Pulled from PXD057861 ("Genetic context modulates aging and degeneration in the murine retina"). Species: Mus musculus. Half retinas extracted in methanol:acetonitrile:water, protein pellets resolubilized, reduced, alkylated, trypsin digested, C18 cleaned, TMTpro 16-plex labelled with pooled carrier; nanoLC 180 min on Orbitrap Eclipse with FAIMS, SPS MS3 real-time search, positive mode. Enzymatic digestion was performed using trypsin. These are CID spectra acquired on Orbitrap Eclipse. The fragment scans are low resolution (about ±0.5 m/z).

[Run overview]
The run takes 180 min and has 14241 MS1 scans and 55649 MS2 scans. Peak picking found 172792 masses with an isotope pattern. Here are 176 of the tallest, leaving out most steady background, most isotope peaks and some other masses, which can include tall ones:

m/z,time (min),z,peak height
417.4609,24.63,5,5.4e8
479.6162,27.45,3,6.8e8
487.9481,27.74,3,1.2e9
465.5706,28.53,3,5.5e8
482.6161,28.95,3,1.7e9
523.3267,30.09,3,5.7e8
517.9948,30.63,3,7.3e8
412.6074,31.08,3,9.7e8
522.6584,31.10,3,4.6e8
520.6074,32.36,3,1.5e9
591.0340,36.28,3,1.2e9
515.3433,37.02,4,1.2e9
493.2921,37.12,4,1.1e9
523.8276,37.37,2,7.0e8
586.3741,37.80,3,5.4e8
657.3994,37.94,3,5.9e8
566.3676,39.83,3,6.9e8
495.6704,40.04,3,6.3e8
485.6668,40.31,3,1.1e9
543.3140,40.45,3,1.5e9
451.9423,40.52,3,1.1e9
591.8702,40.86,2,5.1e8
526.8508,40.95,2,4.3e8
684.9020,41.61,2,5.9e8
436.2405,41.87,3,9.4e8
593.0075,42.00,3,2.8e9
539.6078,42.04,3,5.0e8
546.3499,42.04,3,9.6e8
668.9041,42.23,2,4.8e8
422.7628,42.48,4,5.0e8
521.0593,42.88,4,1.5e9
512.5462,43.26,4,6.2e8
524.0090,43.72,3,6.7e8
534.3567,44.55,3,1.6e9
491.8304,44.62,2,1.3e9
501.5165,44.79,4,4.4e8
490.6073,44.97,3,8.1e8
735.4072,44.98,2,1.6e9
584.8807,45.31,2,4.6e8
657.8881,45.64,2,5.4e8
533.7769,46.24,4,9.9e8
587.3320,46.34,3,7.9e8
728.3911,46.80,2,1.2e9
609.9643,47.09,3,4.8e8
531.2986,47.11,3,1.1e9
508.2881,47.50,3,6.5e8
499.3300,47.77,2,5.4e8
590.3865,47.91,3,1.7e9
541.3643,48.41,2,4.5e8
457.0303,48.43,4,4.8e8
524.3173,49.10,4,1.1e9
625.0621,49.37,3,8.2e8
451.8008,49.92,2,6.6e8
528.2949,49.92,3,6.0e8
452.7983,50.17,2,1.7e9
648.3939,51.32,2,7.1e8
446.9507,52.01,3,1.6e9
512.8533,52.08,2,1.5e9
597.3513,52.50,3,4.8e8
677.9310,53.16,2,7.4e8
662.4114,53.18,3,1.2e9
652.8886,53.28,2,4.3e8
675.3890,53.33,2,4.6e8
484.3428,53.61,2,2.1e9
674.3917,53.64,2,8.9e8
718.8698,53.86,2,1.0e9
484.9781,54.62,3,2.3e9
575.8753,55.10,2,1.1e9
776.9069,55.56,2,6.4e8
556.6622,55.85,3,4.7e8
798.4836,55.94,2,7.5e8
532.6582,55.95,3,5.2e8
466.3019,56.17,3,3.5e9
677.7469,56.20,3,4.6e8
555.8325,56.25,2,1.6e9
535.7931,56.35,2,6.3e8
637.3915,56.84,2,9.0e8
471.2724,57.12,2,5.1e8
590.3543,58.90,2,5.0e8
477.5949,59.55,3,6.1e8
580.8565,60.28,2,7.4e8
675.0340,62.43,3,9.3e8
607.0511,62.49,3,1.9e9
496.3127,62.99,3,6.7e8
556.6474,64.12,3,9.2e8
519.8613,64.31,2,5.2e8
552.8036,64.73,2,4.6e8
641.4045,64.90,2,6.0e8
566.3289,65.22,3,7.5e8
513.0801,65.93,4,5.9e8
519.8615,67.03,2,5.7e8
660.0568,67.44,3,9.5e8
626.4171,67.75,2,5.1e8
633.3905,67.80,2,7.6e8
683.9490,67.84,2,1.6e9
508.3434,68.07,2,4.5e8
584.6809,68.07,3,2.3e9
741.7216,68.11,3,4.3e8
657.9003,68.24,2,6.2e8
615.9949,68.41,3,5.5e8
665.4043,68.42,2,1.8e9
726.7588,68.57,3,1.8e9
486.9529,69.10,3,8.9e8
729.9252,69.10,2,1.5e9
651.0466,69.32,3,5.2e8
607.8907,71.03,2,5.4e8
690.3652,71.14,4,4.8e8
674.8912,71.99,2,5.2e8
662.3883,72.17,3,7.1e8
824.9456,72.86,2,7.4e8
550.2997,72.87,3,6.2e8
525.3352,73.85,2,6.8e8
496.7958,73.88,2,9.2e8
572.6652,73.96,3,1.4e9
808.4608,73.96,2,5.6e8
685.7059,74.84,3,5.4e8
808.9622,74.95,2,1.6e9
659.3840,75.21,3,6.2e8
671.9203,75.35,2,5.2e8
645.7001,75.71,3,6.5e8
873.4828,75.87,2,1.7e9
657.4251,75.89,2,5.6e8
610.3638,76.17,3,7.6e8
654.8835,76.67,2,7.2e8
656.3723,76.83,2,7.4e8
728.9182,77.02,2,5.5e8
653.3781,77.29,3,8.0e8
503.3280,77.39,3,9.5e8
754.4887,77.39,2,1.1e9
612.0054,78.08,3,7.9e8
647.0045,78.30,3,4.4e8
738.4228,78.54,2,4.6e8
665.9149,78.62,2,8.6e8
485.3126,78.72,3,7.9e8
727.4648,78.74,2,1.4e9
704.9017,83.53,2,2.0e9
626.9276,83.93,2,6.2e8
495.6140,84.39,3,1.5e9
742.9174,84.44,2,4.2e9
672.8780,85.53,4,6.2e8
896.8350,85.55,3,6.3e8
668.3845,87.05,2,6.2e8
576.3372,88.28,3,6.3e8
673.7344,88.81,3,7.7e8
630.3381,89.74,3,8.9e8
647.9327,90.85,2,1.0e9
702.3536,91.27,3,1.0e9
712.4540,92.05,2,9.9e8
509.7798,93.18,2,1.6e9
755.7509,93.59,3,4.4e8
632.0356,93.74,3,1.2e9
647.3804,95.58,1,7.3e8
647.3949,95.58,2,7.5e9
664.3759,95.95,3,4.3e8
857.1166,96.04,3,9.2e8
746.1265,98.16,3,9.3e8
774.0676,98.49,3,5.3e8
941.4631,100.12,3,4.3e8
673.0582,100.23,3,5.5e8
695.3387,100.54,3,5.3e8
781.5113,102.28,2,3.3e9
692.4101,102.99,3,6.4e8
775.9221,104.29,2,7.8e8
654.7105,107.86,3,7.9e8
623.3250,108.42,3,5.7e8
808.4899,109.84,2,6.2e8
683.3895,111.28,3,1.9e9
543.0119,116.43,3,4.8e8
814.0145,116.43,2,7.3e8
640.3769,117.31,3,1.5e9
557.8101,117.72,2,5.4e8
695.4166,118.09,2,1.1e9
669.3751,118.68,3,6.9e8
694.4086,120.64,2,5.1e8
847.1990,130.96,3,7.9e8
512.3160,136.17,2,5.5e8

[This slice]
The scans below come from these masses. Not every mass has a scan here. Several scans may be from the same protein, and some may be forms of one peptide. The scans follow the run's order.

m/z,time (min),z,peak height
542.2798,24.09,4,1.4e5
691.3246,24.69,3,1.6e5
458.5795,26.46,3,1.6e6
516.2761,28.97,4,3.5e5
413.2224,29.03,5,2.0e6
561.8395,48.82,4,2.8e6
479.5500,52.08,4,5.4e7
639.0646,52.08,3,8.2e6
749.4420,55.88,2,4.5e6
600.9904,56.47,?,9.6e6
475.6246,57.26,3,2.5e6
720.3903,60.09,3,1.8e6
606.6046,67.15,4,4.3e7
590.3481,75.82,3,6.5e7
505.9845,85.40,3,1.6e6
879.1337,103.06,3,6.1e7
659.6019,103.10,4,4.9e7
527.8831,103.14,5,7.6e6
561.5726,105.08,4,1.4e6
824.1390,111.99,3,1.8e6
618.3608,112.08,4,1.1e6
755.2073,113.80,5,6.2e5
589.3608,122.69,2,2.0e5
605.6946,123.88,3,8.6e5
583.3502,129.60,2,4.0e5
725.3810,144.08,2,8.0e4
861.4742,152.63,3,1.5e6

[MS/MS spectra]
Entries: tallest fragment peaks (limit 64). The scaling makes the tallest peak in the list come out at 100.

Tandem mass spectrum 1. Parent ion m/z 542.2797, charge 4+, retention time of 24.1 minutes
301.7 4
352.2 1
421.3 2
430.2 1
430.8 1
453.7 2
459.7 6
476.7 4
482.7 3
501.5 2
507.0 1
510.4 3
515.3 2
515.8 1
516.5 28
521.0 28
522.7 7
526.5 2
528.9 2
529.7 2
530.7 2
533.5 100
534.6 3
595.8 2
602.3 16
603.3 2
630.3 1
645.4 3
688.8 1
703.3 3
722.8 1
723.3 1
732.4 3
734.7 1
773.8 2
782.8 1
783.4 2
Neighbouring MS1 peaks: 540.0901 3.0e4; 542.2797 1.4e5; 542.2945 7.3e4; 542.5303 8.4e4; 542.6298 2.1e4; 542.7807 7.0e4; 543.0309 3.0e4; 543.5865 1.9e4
Peptide call: [TMTpro]-GHQGHVAAGAVSSTPSNER
Estimated probability: 90%
Peak annotations: 602.3 y5, 301.7 y5^2, 732.4 b13^2, 703.3 y6, 645.4 b11^2, 603.3 y5 iso1

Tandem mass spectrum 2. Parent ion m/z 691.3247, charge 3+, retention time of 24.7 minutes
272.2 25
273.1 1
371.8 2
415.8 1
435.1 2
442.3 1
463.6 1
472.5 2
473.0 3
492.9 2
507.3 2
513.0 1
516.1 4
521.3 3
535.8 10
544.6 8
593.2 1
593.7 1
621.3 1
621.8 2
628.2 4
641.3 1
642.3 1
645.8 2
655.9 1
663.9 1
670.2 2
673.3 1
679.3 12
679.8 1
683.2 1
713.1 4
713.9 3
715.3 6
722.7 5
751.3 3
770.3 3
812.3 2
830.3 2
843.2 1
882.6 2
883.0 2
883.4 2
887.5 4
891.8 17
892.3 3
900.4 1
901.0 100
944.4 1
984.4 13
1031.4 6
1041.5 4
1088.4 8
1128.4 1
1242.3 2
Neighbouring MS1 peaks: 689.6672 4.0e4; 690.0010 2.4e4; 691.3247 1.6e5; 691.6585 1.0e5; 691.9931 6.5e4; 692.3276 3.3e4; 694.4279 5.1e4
Peptide call: [TMTpro]-HAETSGGSGPGDSGPSDPR
Estimated probability: 99%
Peak annotations: 901.0 b17^2, 272.2 y2, 891.8 b17-18^2, 984.4 y10, 679.3 b12^2, 535.8 b9-18^2, 544.6 b9^2, 1088.4 b9, 1031.4 b8, 715.3 y7, 1041.5 y11, 628.2 y6, 751.3 b14^2, 521.3 y11^2, 473.0 b7^2, 713.9 b13-18^2

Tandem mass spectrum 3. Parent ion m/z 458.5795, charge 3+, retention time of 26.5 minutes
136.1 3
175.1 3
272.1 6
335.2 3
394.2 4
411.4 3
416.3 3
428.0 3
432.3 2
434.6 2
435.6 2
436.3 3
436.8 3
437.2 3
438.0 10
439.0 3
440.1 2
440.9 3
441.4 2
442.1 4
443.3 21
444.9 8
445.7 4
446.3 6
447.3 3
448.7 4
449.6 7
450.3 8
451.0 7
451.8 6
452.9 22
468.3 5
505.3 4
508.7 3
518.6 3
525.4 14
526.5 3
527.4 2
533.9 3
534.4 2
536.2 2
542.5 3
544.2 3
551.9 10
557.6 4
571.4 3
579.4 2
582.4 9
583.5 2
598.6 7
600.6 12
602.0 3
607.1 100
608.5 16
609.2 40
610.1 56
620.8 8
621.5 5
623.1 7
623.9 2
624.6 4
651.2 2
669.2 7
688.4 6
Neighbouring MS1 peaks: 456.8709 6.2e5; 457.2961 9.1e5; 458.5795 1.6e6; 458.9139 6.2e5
Peptide call: [TMTpro]-YNSYNRPR
Estimated probability: 99%
Peak annotations: 452.9 precursor-18^3, 600.6 b7^2, 551.9 b6^2, 582.4 b2, 669.2 b3, 468.3 b1, 136.1 Imm-Y, 175.1 y1, 583.5 b2 iso1

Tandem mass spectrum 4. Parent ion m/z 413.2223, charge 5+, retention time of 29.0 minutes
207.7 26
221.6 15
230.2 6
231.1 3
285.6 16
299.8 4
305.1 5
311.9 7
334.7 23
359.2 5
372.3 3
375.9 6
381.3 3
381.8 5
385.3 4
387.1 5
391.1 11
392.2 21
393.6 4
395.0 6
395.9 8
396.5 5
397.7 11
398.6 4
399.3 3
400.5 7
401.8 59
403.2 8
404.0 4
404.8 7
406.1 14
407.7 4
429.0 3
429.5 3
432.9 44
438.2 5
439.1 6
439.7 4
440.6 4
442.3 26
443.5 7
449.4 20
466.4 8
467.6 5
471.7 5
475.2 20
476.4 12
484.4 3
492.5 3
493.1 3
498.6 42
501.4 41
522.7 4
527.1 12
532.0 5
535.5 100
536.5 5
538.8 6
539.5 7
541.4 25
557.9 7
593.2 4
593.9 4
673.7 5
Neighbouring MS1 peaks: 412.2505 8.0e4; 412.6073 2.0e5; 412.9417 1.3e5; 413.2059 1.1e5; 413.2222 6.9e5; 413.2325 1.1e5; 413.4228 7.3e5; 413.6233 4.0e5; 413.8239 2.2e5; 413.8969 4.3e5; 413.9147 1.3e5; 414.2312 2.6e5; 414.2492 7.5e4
Peptide call: [TMTpro]-HQFC[Carbamidomethyl]ALHNQPPRPR
Estimated probability: 98%
Peak annotations: 432.9 y7^2, 498.6 y12^3, 501.4 y8^2, 442.3 b1, 334.7 y8^3, 449.4 y11^3, 285.6 b2^2, 221.6 b1^2, 395.9 y10^3, 443.5 b1 iso1

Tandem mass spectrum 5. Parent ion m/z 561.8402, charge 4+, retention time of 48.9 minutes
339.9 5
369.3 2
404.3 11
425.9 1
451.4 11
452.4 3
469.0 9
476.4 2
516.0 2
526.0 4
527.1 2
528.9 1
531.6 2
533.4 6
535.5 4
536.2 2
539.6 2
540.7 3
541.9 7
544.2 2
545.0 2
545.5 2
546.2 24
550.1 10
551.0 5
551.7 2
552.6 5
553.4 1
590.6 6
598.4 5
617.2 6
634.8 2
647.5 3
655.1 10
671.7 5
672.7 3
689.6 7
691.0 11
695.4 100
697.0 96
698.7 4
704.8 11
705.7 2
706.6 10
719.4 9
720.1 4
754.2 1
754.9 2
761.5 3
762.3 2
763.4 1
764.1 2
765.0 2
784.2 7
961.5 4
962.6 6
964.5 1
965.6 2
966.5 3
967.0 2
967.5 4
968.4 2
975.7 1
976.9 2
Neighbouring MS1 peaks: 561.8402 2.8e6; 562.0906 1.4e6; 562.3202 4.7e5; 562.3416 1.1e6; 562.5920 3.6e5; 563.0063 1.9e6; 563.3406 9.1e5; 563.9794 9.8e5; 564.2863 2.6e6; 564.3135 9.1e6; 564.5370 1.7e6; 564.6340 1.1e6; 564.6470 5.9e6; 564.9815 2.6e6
Peptide call: [TMTpro]-K[TMTpro]LTVEEEEAK[TMTpro]R
Estimated probability: 90%
Peak annotations: 404.3 y4^2, 691.0 b10^3, 655.1 b6^2, 719.4 b7^2, 469.0 y5^2, 784.2 b8^2, 533.4 y6^2, 647.5 y8^2

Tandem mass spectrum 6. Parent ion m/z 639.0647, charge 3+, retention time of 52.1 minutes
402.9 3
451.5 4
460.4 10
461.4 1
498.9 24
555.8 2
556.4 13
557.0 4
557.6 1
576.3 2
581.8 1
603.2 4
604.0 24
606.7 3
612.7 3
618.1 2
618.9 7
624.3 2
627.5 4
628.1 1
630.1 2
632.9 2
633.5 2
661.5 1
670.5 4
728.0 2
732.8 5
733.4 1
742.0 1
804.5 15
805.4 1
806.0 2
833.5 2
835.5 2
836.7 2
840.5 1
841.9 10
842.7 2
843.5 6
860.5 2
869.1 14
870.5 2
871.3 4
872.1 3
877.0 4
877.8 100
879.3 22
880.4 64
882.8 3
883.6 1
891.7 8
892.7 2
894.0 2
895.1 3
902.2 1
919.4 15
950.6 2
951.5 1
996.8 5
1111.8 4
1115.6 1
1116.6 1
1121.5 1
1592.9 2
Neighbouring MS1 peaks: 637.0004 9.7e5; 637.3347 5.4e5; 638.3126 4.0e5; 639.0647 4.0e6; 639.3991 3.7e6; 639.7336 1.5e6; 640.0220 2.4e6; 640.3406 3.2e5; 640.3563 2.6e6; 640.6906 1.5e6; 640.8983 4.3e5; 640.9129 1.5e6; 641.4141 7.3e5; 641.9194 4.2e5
Peptide call: [TMTpro]-RDLDDLK[TMTpro]K[TMTpro]
Estimated probability: 99%
Peak annotations: 498.9 y3^2, 919.4 b5, 804.5 b4, 556.4 y4^2, 460.4 b5^2, 996.8 y3, 670.5 y6^2, 451.5 y1, 1111.8 y4, 402.9 b4^2, 728.0 y7^2, 576.3 b2, 805.4 b4 iso1

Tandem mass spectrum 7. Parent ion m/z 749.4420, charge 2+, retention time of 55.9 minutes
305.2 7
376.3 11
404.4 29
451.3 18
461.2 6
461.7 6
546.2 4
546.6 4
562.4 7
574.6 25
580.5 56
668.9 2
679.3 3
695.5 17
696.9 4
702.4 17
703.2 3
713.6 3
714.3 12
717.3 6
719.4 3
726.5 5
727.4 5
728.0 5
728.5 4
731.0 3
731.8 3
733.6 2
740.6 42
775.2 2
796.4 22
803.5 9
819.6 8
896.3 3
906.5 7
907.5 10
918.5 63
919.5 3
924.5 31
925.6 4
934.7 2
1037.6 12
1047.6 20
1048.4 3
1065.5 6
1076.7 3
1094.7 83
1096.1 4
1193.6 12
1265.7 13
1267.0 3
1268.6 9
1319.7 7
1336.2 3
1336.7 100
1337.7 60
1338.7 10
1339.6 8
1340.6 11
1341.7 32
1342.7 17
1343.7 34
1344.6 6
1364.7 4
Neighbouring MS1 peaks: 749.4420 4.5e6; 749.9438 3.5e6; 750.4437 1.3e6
Peptide call: [TMTpro]-VGIQTDEK[TMTpro]
Estimated probability: 99%
Peak annotations: 1094.7 y7, 918.5 b6, 580.5 y2, 740.6 precursor-18^2, 924.5 y5, 404.4 b1, 574.6 b3, 796.4 y4, 1047.6 b7, 451.3 y1, 702.4 b4, 695.5 y3, 1037.6 y6, 376.3 a1, 907.5 y5-17, 803.5 b5, 906.5 y5-18, 562.4 y2-18, 461.2 b2, 925.6 y5 iso1, 1048.4 b7 iso1, 1076.7 y7-18, 919.5 b6 iso1

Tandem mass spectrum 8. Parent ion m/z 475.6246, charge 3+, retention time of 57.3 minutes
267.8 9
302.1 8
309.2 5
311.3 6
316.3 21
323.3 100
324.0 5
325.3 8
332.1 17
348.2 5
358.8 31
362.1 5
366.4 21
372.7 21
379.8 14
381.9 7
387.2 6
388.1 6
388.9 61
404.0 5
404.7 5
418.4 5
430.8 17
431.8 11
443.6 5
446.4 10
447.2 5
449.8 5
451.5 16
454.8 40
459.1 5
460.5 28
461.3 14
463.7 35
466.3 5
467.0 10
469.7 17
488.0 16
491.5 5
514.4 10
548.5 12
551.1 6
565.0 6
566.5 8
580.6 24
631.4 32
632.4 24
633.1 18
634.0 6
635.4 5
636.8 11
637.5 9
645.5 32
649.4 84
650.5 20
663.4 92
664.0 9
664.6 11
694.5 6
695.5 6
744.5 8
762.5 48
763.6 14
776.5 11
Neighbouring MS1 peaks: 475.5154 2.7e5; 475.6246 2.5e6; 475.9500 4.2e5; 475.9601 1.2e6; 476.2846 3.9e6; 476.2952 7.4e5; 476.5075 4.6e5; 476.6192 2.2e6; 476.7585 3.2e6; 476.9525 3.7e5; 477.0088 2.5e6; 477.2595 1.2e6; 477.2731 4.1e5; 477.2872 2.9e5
Peptide call: [TMTpro]-EQTLPTK[TMTpro]
Estimated probability: 75%
Competing matches: something else (prob. 25%)
Peak annotations: 663.4 b3, 649.4 y3, 388.9 b4^2, 762.5 y4, 650.5 y3 iso1, 469.7 precursor-18^3, 451.5 y1, 379.8 b4-18^2, 763.6 y4 iso1, 776.5 b4, 325.3 y3^2, 381.9 y4^2, 635.4 a3

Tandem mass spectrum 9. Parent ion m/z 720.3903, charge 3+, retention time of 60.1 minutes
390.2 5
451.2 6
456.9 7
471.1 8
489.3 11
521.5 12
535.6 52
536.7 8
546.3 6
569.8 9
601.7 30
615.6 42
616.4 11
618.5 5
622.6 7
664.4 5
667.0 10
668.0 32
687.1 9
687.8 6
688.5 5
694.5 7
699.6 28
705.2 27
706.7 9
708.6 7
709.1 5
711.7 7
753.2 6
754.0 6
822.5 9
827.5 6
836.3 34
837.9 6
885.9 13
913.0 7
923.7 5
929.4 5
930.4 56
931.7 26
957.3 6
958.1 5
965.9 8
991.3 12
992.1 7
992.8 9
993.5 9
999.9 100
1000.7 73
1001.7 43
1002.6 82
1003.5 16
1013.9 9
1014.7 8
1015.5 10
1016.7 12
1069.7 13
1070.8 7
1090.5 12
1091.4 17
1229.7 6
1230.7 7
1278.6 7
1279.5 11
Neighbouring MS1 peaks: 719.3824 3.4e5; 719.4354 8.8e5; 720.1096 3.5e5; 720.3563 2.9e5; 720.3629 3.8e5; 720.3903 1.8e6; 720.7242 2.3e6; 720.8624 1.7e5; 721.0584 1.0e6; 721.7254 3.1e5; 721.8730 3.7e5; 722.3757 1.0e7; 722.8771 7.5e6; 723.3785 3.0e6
Peptide call: [TMTpro]-RPVLGLEC[Carbamidomethyl]PQSEVSGAR
Estimated probability: 99%
Peak annotations: 930.4 y9, 535.6 b7^2, 615.6 b8^2, 836.3 b12^2, 705.2 y7, 885.9 b13^2, 1069.7 b7, 1090.5 y10, 489.3 y5, 667.0 y12^2, 993.5 b16^2, 1070.8 b7 iso1, 827.5 b5, 1229.7 b8, 618.5 y6, 923.7 b6-17, 390.2 y4

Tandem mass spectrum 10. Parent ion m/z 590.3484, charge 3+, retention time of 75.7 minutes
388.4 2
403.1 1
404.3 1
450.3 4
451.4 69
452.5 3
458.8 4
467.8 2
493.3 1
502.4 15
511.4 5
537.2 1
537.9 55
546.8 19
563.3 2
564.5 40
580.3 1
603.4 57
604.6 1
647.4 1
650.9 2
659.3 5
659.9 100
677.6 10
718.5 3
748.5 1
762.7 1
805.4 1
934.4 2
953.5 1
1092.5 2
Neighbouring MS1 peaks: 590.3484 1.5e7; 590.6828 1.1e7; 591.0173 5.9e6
Peptide call: [TMTpro]-VAGDASESALLK[TMTpro]
Estimated probability: 99%
Peak annotations: 659.9 b11^2, 451.4 y1, 603.4 b10^2, 537.9 b9-18^2, 564.5 y2, 546.8 b9^2, 502.4 b8-18^2, 677.6 y3, 511.4 b8^2, 458.8 b7-18^2, 718.5 b5, 452.5 y1 iso1, 467.8 b7^2, 1092.5 b9, 404.3 b1, 647.4 b4, 748.5 y4

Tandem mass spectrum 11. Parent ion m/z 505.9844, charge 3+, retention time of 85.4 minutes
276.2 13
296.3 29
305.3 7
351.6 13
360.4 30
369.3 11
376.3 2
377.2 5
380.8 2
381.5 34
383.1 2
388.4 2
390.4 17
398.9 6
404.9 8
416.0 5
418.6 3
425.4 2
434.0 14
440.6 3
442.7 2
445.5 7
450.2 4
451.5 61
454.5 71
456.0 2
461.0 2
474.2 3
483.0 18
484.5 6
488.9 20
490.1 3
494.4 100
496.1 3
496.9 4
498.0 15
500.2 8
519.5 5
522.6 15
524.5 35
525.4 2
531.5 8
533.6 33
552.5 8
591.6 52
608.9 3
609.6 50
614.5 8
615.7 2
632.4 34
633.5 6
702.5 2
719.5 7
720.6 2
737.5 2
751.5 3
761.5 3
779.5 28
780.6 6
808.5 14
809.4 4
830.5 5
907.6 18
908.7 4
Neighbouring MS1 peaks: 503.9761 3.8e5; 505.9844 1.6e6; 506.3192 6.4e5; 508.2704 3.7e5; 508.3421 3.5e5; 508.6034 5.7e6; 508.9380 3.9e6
Peptide call: [TMTpro]-ILTFQGTK[TMTpro]
Estimated probability: 99%
Peak annotations: 454.5 b5^2, 451.5 y1, 609.6 y3, 524.5 b7-18^2, 381.5 b4-18^2, 632.4 b3, 533.6 b7^2, 779.5 b4, 483.0 b6^2, 907.6 b5, 390.4 b4^2 or a1, 434.0 y5-18^2, 369.3 y4^2, 552.5 y2, 614.5 b3-18, 531.5 b2, 780.6 b4 iso1, 633.5 b3 iso1, 908.7 b5 iso1, 737.5 y4

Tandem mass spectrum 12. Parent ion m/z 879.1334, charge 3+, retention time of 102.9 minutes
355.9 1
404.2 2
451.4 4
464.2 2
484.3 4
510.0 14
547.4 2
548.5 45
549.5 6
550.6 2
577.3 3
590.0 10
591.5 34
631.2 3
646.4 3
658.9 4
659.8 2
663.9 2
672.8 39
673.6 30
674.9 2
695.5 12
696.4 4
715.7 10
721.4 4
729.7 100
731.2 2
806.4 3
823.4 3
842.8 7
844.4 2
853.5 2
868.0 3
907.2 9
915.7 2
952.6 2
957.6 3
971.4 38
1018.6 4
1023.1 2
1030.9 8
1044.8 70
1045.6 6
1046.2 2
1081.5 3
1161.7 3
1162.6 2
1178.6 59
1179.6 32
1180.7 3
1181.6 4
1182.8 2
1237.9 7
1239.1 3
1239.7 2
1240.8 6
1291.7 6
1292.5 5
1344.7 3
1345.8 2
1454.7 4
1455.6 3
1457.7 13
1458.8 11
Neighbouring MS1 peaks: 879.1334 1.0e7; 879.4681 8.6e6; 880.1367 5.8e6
Peptide call: [TMTpro]-VLGFC[Carbamidomethyl]HYYLPEEQFPK[TMTpro]
Estimated probability: 99%
Peak annotations: 729.7 b9^2, 1044.8 b14^2, 1178.6 y7, 548.5 y2, 672.8 b8^2, 971.4 b13^2, 591.5 b7^2, 1179.6 y7 iso1, 510.0 b6^2, 1457.7 b9, 695.5 y3, 1458.8 b9 iso1, 590.0 y7^2, 907.2 b12^2, 1291.7 y8, 549.5 y2 iso1, 1292.5 y8 iso1, 696.4 y3 iso1, 1018.6 b6, 451.4 y1, 721.4 b4, 1181.6 b7, 1454.7 y9, 823.4 y4, 806.4 y4-17, 1344.7 b8, 1455.6 y9 iso1, 646.4 y8^2, 1081.5 y6, 1345.8 b8 iso1, 952.6 y5, 404.2 b1

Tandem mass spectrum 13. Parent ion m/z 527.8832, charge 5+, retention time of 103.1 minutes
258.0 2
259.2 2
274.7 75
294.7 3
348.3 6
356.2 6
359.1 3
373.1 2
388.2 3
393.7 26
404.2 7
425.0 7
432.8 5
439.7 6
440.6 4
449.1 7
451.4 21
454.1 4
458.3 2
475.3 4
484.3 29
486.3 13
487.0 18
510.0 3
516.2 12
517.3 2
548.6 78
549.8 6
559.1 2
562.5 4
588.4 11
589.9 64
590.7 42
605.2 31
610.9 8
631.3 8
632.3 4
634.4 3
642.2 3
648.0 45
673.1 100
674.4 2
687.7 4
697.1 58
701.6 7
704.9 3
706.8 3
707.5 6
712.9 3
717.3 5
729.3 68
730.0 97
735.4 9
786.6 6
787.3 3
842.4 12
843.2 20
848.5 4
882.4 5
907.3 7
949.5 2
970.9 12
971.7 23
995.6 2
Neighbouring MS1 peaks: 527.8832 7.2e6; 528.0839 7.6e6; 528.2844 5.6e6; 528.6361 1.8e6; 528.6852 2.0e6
Same neutral mass as scan 12, at another charge and at about the same time. The peaks in common include scan 12's b1, b8^2, b9^2, b13^2, y1, y2 and y7^2.
Peptide call: [TMTpro]-VLGFC[Carbamidomethyl]HYYLPEEQFPK[TMTpro]
Estimated probability: 99%
Peak annotations: 673.1 b8^2, 548.6 y2, 274.7 y2^2, 729.3 b9^2, 589.9 y7^2, 451.4 y1, 842.4 b11^2, 970.9 b13^2, 404.2 b1

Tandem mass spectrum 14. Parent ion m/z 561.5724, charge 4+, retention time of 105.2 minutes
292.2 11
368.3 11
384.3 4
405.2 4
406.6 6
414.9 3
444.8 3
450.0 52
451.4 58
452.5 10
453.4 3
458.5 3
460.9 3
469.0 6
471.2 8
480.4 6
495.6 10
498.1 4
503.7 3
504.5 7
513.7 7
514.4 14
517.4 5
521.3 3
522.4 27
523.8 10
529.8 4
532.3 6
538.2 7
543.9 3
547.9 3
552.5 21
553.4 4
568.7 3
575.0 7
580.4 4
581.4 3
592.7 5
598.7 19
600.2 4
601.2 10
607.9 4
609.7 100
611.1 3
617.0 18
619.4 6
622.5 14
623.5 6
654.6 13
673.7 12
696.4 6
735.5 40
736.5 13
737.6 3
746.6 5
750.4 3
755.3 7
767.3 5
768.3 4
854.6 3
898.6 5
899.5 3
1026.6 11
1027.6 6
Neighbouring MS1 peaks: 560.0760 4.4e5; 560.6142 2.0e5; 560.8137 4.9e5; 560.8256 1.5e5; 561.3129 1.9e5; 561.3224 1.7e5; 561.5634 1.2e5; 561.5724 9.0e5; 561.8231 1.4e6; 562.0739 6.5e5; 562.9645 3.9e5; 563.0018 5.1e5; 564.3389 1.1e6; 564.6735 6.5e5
Peptide call: [TMTpro]-FAVLYQPLAGNDQAK[TMTpro]
Estimated probability: 99%
Peak annotations: 609.7 y9^2, 451.4 y1, 450.0 b5^2, 735.5 b4, 522.4 y2, 622.5 b3, 736.5 b4 iso1, 654.6 b9^2, 673.7 y10^2, 368.3 b4^2, 1026.6 b6, 452.5 y1 iso1, 623.5 b3 iso1, 1027.6 b6 iso1, 898.6 b5, 899.5 b5 iso1

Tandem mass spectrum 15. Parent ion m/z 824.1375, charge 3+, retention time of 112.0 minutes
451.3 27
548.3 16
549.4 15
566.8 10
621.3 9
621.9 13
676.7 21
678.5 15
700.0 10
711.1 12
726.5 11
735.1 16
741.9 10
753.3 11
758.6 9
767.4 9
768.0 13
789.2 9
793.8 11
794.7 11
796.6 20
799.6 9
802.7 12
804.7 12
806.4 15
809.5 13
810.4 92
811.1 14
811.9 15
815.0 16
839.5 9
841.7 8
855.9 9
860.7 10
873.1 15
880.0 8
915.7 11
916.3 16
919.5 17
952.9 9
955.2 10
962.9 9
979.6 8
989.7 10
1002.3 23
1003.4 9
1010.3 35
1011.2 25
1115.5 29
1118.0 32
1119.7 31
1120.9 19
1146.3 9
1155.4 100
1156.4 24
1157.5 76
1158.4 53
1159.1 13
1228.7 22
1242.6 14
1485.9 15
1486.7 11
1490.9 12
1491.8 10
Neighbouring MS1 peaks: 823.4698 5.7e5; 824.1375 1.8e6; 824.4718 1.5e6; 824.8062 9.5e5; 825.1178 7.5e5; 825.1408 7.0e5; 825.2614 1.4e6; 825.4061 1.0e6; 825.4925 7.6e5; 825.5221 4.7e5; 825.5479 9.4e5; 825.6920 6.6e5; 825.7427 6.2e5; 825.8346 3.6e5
Peptide call: [TMTpro]-NC[Carbamidomethyl]FFEIIK[TMTpro]PFDK[TMTpro]
Estimated probability: 99%
Peak annotations: 810.4 y4, 1010.3 b11^2, 1115.5 b6, 451.3 y1, 1228.7 b7, 548.3 y2-18, 735.1 y7^2, 678.5 y6^2, 873.1 y9^2, 621.9 y5^2, 799.6 y8^2, 880.0 b9^2

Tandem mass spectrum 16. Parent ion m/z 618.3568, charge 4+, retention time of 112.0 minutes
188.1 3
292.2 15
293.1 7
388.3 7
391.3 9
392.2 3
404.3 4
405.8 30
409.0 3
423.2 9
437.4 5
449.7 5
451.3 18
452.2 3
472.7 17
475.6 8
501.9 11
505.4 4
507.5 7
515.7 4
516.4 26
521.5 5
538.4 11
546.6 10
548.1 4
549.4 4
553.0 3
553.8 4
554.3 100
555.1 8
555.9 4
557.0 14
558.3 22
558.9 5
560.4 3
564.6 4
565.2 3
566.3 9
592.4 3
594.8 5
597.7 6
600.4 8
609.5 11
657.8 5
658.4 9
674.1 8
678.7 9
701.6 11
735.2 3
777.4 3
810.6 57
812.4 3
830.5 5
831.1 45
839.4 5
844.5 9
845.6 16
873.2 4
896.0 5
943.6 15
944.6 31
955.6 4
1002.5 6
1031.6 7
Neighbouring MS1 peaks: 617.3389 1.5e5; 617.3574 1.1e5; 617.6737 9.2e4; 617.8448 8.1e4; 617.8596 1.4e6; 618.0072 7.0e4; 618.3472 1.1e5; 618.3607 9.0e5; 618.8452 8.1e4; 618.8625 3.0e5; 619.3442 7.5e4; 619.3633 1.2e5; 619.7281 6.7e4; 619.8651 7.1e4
The same neutral mass as scan 15, in a different charge state and at about the same time. The peaks in common include that scan's y1, y4, y6^2 and y7^2.
Peptide call: [TMTpro]-NC[Carbamidomethyl]FFEIIK[TMTpro]PFDK[TMTpro]
Estimated probability: 98%
Peak annotations: 810.6 y4, 831.1 b8^2, 405.8 y4^2, 558.3 b6^2, 451.3 y1, 501.9 b5^2, 391.3 a1, 566.3 y2, 678.7 y6^2, 1002.5 b5, 735.2 y7^2, 452.2 y1 iso1

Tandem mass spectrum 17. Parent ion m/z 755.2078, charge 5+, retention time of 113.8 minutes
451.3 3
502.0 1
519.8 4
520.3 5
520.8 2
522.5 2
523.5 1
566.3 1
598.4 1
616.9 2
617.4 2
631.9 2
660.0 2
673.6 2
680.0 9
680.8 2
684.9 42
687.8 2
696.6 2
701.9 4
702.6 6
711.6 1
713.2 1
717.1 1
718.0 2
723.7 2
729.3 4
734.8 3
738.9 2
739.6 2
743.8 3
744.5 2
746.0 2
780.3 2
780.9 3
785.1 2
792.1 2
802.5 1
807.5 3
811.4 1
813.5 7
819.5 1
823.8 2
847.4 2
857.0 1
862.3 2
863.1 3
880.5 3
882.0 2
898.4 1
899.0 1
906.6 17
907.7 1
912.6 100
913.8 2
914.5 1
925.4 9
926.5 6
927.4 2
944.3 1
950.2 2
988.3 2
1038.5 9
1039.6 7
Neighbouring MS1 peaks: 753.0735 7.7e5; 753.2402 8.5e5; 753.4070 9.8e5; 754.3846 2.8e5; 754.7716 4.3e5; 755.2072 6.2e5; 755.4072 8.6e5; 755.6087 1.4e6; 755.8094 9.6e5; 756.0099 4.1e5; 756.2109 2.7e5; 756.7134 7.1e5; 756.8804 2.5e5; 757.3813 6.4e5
Peptide call: [TMTpro]-LDYDNIPTVVFSHPPIGTVGLTEDEAVHK[TMTpro]
Estimated probability: 90%
Peak annotations: 912.6 y23^3, 906.6 y23-17^3 or y23-18^3, 1038.5 b6, 925.4 b5, 1039.6 b6 iso1, 926.5 b5 iso1, 451.3 y1

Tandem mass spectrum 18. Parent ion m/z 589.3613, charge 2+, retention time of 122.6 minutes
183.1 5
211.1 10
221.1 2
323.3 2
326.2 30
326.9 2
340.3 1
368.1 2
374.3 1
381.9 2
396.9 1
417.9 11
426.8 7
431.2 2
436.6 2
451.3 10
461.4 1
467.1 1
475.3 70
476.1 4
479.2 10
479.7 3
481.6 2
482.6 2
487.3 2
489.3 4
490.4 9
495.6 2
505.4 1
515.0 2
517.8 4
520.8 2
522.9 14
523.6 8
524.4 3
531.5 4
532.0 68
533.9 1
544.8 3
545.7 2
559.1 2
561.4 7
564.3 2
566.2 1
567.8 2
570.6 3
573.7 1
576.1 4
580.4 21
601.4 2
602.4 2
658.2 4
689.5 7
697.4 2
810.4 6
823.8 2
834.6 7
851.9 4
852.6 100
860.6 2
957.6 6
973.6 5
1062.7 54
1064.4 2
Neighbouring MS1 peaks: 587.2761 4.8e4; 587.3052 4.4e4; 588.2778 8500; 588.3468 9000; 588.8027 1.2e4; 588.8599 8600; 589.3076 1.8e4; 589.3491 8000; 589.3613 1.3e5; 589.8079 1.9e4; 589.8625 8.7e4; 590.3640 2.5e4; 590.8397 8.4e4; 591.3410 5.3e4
Peptide call: [TMTpro]-ALLSYPLP
Estimated probability: 95%
Peak annotations: 852.6 b5, 1062.7 b7, 326.2 y3, 580.4 precursor-18^2, 211.1 y2-18, 834.6 b5-18, 602.4 b3

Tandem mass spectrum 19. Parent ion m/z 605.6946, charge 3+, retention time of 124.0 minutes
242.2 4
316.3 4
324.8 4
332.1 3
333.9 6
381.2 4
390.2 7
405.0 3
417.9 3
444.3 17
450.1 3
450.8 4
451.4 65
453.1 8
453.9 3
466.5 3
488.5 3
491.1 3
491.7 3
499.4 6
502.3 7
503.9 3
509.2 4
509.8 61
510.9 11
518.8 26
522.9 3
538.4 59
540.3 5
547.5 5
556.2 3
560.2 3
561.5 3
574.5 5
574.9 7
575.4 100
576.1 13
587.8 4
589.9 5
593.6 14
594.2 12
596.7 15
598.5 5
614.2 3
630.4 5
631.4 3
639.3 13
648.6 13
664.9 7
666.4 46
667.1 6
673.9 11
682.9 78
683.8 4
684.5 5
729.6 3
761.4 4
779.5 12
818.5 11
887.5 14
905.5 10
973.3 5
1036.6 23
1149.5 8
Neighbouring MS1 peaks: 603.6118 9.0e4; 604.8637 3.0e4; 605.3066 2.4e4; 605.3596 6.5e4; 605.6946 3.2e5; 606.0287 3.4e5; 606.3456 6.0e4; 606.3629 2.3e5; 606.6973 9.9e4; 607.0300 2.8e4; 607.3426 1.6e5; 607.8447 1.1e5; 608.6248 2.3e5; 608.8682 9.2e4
Peptide call: [TMTpro]-TWLLSMIQSK[TMTpro]
Estimated probability: 99%
Peak annotations: 575.4 b7^2, 682.9 b9^2, 451.4 y1, 509.8 b6-18^2, 538.4 y2, 666.4 y3, 518.8 b6^2, 1036.6 b6, 444.3 b5-18^2, 887.5 b5-18, 639.3 b8^2, 779.5 y4, 673.9 b9-18^2, 818.5 b4, 905.5 b5, 1149.5 b7, 499.4 y6^2, 630.4 b8-18^2

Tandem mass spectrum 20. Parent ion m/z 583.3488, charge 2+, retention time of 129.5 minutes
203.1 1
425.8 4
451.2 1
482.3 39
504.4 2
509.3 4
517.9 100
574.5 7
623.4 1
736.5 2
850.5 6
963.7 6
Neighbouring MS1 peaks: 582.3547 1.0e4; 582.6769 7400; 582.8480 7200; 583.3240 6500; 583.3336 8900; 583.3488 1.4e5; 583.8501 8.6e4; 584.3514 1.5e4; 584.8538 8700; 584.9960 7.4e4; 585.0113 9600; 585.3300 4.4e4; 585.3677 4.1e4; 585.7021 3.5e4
Peptide call: [TMTpro]-NGFLNLAL
Estimated probability: 90%
Peak annotations: 574.5 precursor-18^2, 963.7 b6, 850.5 b5, 736.5 b4, 623.4 b3

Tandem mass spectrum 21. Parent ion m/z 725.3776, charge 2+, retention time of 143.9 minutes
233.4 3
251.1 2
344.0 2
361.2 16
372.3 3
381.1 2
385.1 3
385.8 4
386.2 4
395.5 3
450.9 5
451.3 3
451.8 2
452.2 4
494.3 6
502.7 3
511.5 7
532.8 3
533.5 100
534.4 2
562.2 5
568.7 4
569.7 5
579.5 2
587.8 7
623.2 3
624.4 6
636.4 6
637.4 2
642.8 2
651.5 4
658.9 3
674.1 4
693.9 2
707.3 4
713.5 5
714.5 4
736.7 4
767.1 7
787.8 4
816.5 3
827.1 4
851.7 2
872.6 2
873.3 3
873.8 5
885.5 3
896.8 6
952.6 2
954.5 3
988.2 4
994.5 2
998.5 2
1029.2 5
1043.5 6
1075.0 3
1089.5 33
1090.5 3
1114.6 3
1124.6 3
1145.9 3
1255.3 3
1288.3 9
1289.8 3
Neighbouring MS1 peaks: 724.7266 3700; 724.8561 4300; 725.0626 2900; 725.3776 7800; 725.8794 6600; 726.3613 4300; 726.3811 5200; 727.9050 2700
Peptide call: [TMTpro]-FFDIFDWR
Estimated probability: 70%
Competing matches: something else (prob. 30%)
Peak annotations: 1089.5 b6, 361.2 y2, 452.2 b1, 623.2 y4, 1090.5 b6 iso1, 998.5 y7

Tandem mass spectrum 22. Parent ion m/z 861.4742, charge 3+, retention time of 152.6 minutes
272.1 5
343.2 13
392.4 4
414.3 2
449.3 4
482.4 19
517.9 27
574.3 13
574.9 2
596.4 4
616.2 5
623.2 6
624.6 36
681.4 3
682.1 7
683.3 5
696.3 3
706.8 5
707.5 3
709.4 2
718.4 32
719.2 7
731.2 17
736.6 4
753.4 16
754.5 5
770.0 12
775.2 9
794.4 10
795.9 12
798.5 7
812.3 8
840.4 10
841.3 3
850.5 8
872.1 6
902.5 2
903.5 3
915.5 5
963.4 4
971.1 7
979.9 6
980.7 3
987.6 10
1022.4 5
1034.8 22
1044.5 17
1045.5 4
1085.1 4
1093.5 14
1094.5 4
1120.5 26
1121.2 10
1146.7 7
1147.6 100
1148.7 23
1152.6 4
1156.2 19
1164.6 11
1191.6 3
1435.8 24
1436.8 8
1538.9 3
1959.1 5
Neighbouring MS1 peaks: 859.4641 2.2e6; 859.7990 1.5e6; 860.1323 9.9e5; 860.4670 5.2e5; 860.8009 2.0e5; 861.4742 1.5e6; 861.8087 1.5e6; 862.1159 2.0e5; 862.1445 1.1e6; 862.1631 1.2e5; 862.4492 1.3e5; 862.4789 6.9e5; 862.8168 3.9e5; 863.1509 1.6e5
Against scan 20, this peptide measures about 1416.72 Da heavier. Shared peaks include that scan's b3, b5 and b6.
Peptide call: [TMTpro]-NGFLNLALPFFGFSEPLAAPR
Estimated probability: 99%
Peak annotations: 1147.6 b8, 624.6 y6, 718.4 y13^2, 517.9 b7^2, 1120.5 b18^2, 1435.8 y13, 1148.7 b8 iso1, 1034.8 b7, 482.4 b6^2, 1156.2 b19^2, 1044.5 y10, 753.4 y7, 343.2 y3, 574.3 b8^2, 770.0 b11^2, 840.4 y8, 987.6 y9, 775.2 y14^2, 1436.8 y13 iso1, 850.5 b5, 798.5 b12^2, 971.1 b15-18^2, 623.2 b3, 979.9 b15^2, 872.1 b13^2, 272.1 y2, 1959.1 b15, 754.5 y7 iso1, 1085.1 b17^2, 1045.5 y10 iso1, 963.4 b6, 596.4 y11^2, 1191.6 y11, 1538.9 b11, 841.3 y8 iso1, 696.3 b10^2, 414.3 y4, 709.4 y13-18^2

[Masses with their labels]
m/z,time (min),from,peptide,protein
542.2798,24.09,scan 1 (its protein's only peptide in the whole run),[TMTpro]-GHQGHVAAGAVSSTPSNER,Synm (rests on one peptide)
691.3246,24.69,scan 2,[TMTpro]-HAETSGGSGPGDSGPSDPR,Zc3h4
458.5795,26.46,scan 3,[TMTpro]-YNSYNRPR,Zc3h4
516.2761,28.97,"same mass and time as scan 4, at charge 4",[TMTpro]-HQFC[Carbamidomethyl]ALHNQPPRPR,Uba1
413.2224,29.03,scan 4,[TMTpro]-HQFC[Carbamidomethyl]ALHNQPPRPR,Uba1
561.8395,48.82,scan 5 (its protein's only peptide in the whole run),[TMTpro]-K[TMTpro]LTVEEEEAK[TMTpro]R,Slc8a3 (rests on one peptide)
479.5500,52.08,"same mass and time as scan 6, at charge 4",[TMTpro]-RDLDDLK[TMTpro]K[TMTpro],Atp1a3
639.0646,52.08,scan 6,[TMTpro]-RDLDDLK[TMTpro]K[TMTpro],Atp1a3
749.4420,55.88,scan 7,[TMTpro]-VGIQTDEK[TMTpro],Gsr
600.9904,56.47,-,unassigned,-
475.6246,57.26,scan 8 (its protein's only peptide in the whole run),[TMTpro]-EQTLPTK[TMTpro] (uncertain),"Dbx1, if the peptide is right (rests on one peptide)"
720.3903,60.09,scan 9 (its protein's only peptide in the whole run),[TMTpro]-RPVLGLEC[Carbamidomethyl]PQSEVSGAR,Smug1 (rests on one peptide)
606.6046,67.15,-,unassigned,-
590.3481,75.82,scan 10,[TMTpro]-VAGDASESALLK[TMTpro],Atp1a3 (or a close relative)
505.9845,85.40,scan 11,[TMTpro]-ILTFQGTK[TMTpro],Nrcam
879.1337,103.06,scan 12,[TMTpro]-VLGFC[Carbamidomethyl]HYYLPEEQFPK[TMTpro],Atp1a3
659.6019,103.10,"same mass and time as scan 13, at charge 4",[TMTpro]-VLGFC[Carbamidomethyl]HYYLPEEQFPK[TMTpro],Atp1a3
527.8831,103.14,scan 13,[TMTpro]-VLGFC[Carbamidomethyl]HYYLPEEQFPK[TMTpro],Atp1a3
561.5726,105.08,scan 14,[TMTpro]-FAVLYQPLAGNDQAK[TMTpro],Ptprz1
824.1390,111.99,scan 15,[TMTpro]-NC[Carbamidomethyl]FFEIIK[TMTpro]PFDK[TMTpro],Sugp2
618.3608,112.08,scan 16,[TMTpro]-NC[Carbamidomethyl]FFEIIK[TMTpro]PFDK[TMTpro],Sugp2
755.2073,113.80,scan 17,[TMTpro]-LDYDNIPTVVFSHPPIGTVGLTEDEAVHK[TMTpro],Gsr
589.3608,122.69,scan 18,[TMTpro]-ALLSYPLP,Slc32a1
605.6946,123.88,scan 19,[TMTpro]-TWLLSMIQSK[TMTpro],Nxf1
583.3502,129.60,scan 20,[TMTpro]-NGFLNLAL,Uba1
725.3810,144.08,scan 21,[TMTpro]-FFDIFDWR (uncertain),"Slc16a1, if the peptide is right"
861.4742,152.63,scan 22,[TMTpro]-NGFLNLALPFFGFSEPLAAPR,Uba1

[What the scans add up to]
- Scans 2 and 3: 2 peptides of Zinc finger CCCH domain-containing protein 4 (Zc3h4, Q6ZPZ3). These scans cover residues 882-900 and 1216-1223 of its 1304 residues.
- Scans 4, 20 and 22: 3 peptides of Ubiquitin-like modifier-activating enzyme 1 (Uba1, Q02053). These scans cover residues 337-350 and 924-944 of its 1058 residues.
- Scans 6, 10, 12 and 13: 3 peptides of Sodium/potassium-transporting ATPase subunit alpha-3 (Atp1a3, Q6PIC6). These scans cover residues 20-27, 437-448 and 542-557 of its 1013 residues. 1 of the peptides could also come from a close relative.
- Scans 7 and 17: 2 peptides of Glutathione reductase, mitochondrial (Gsr, P47791). These scans cover residues 325-332 and 384-412 of its 500 residues.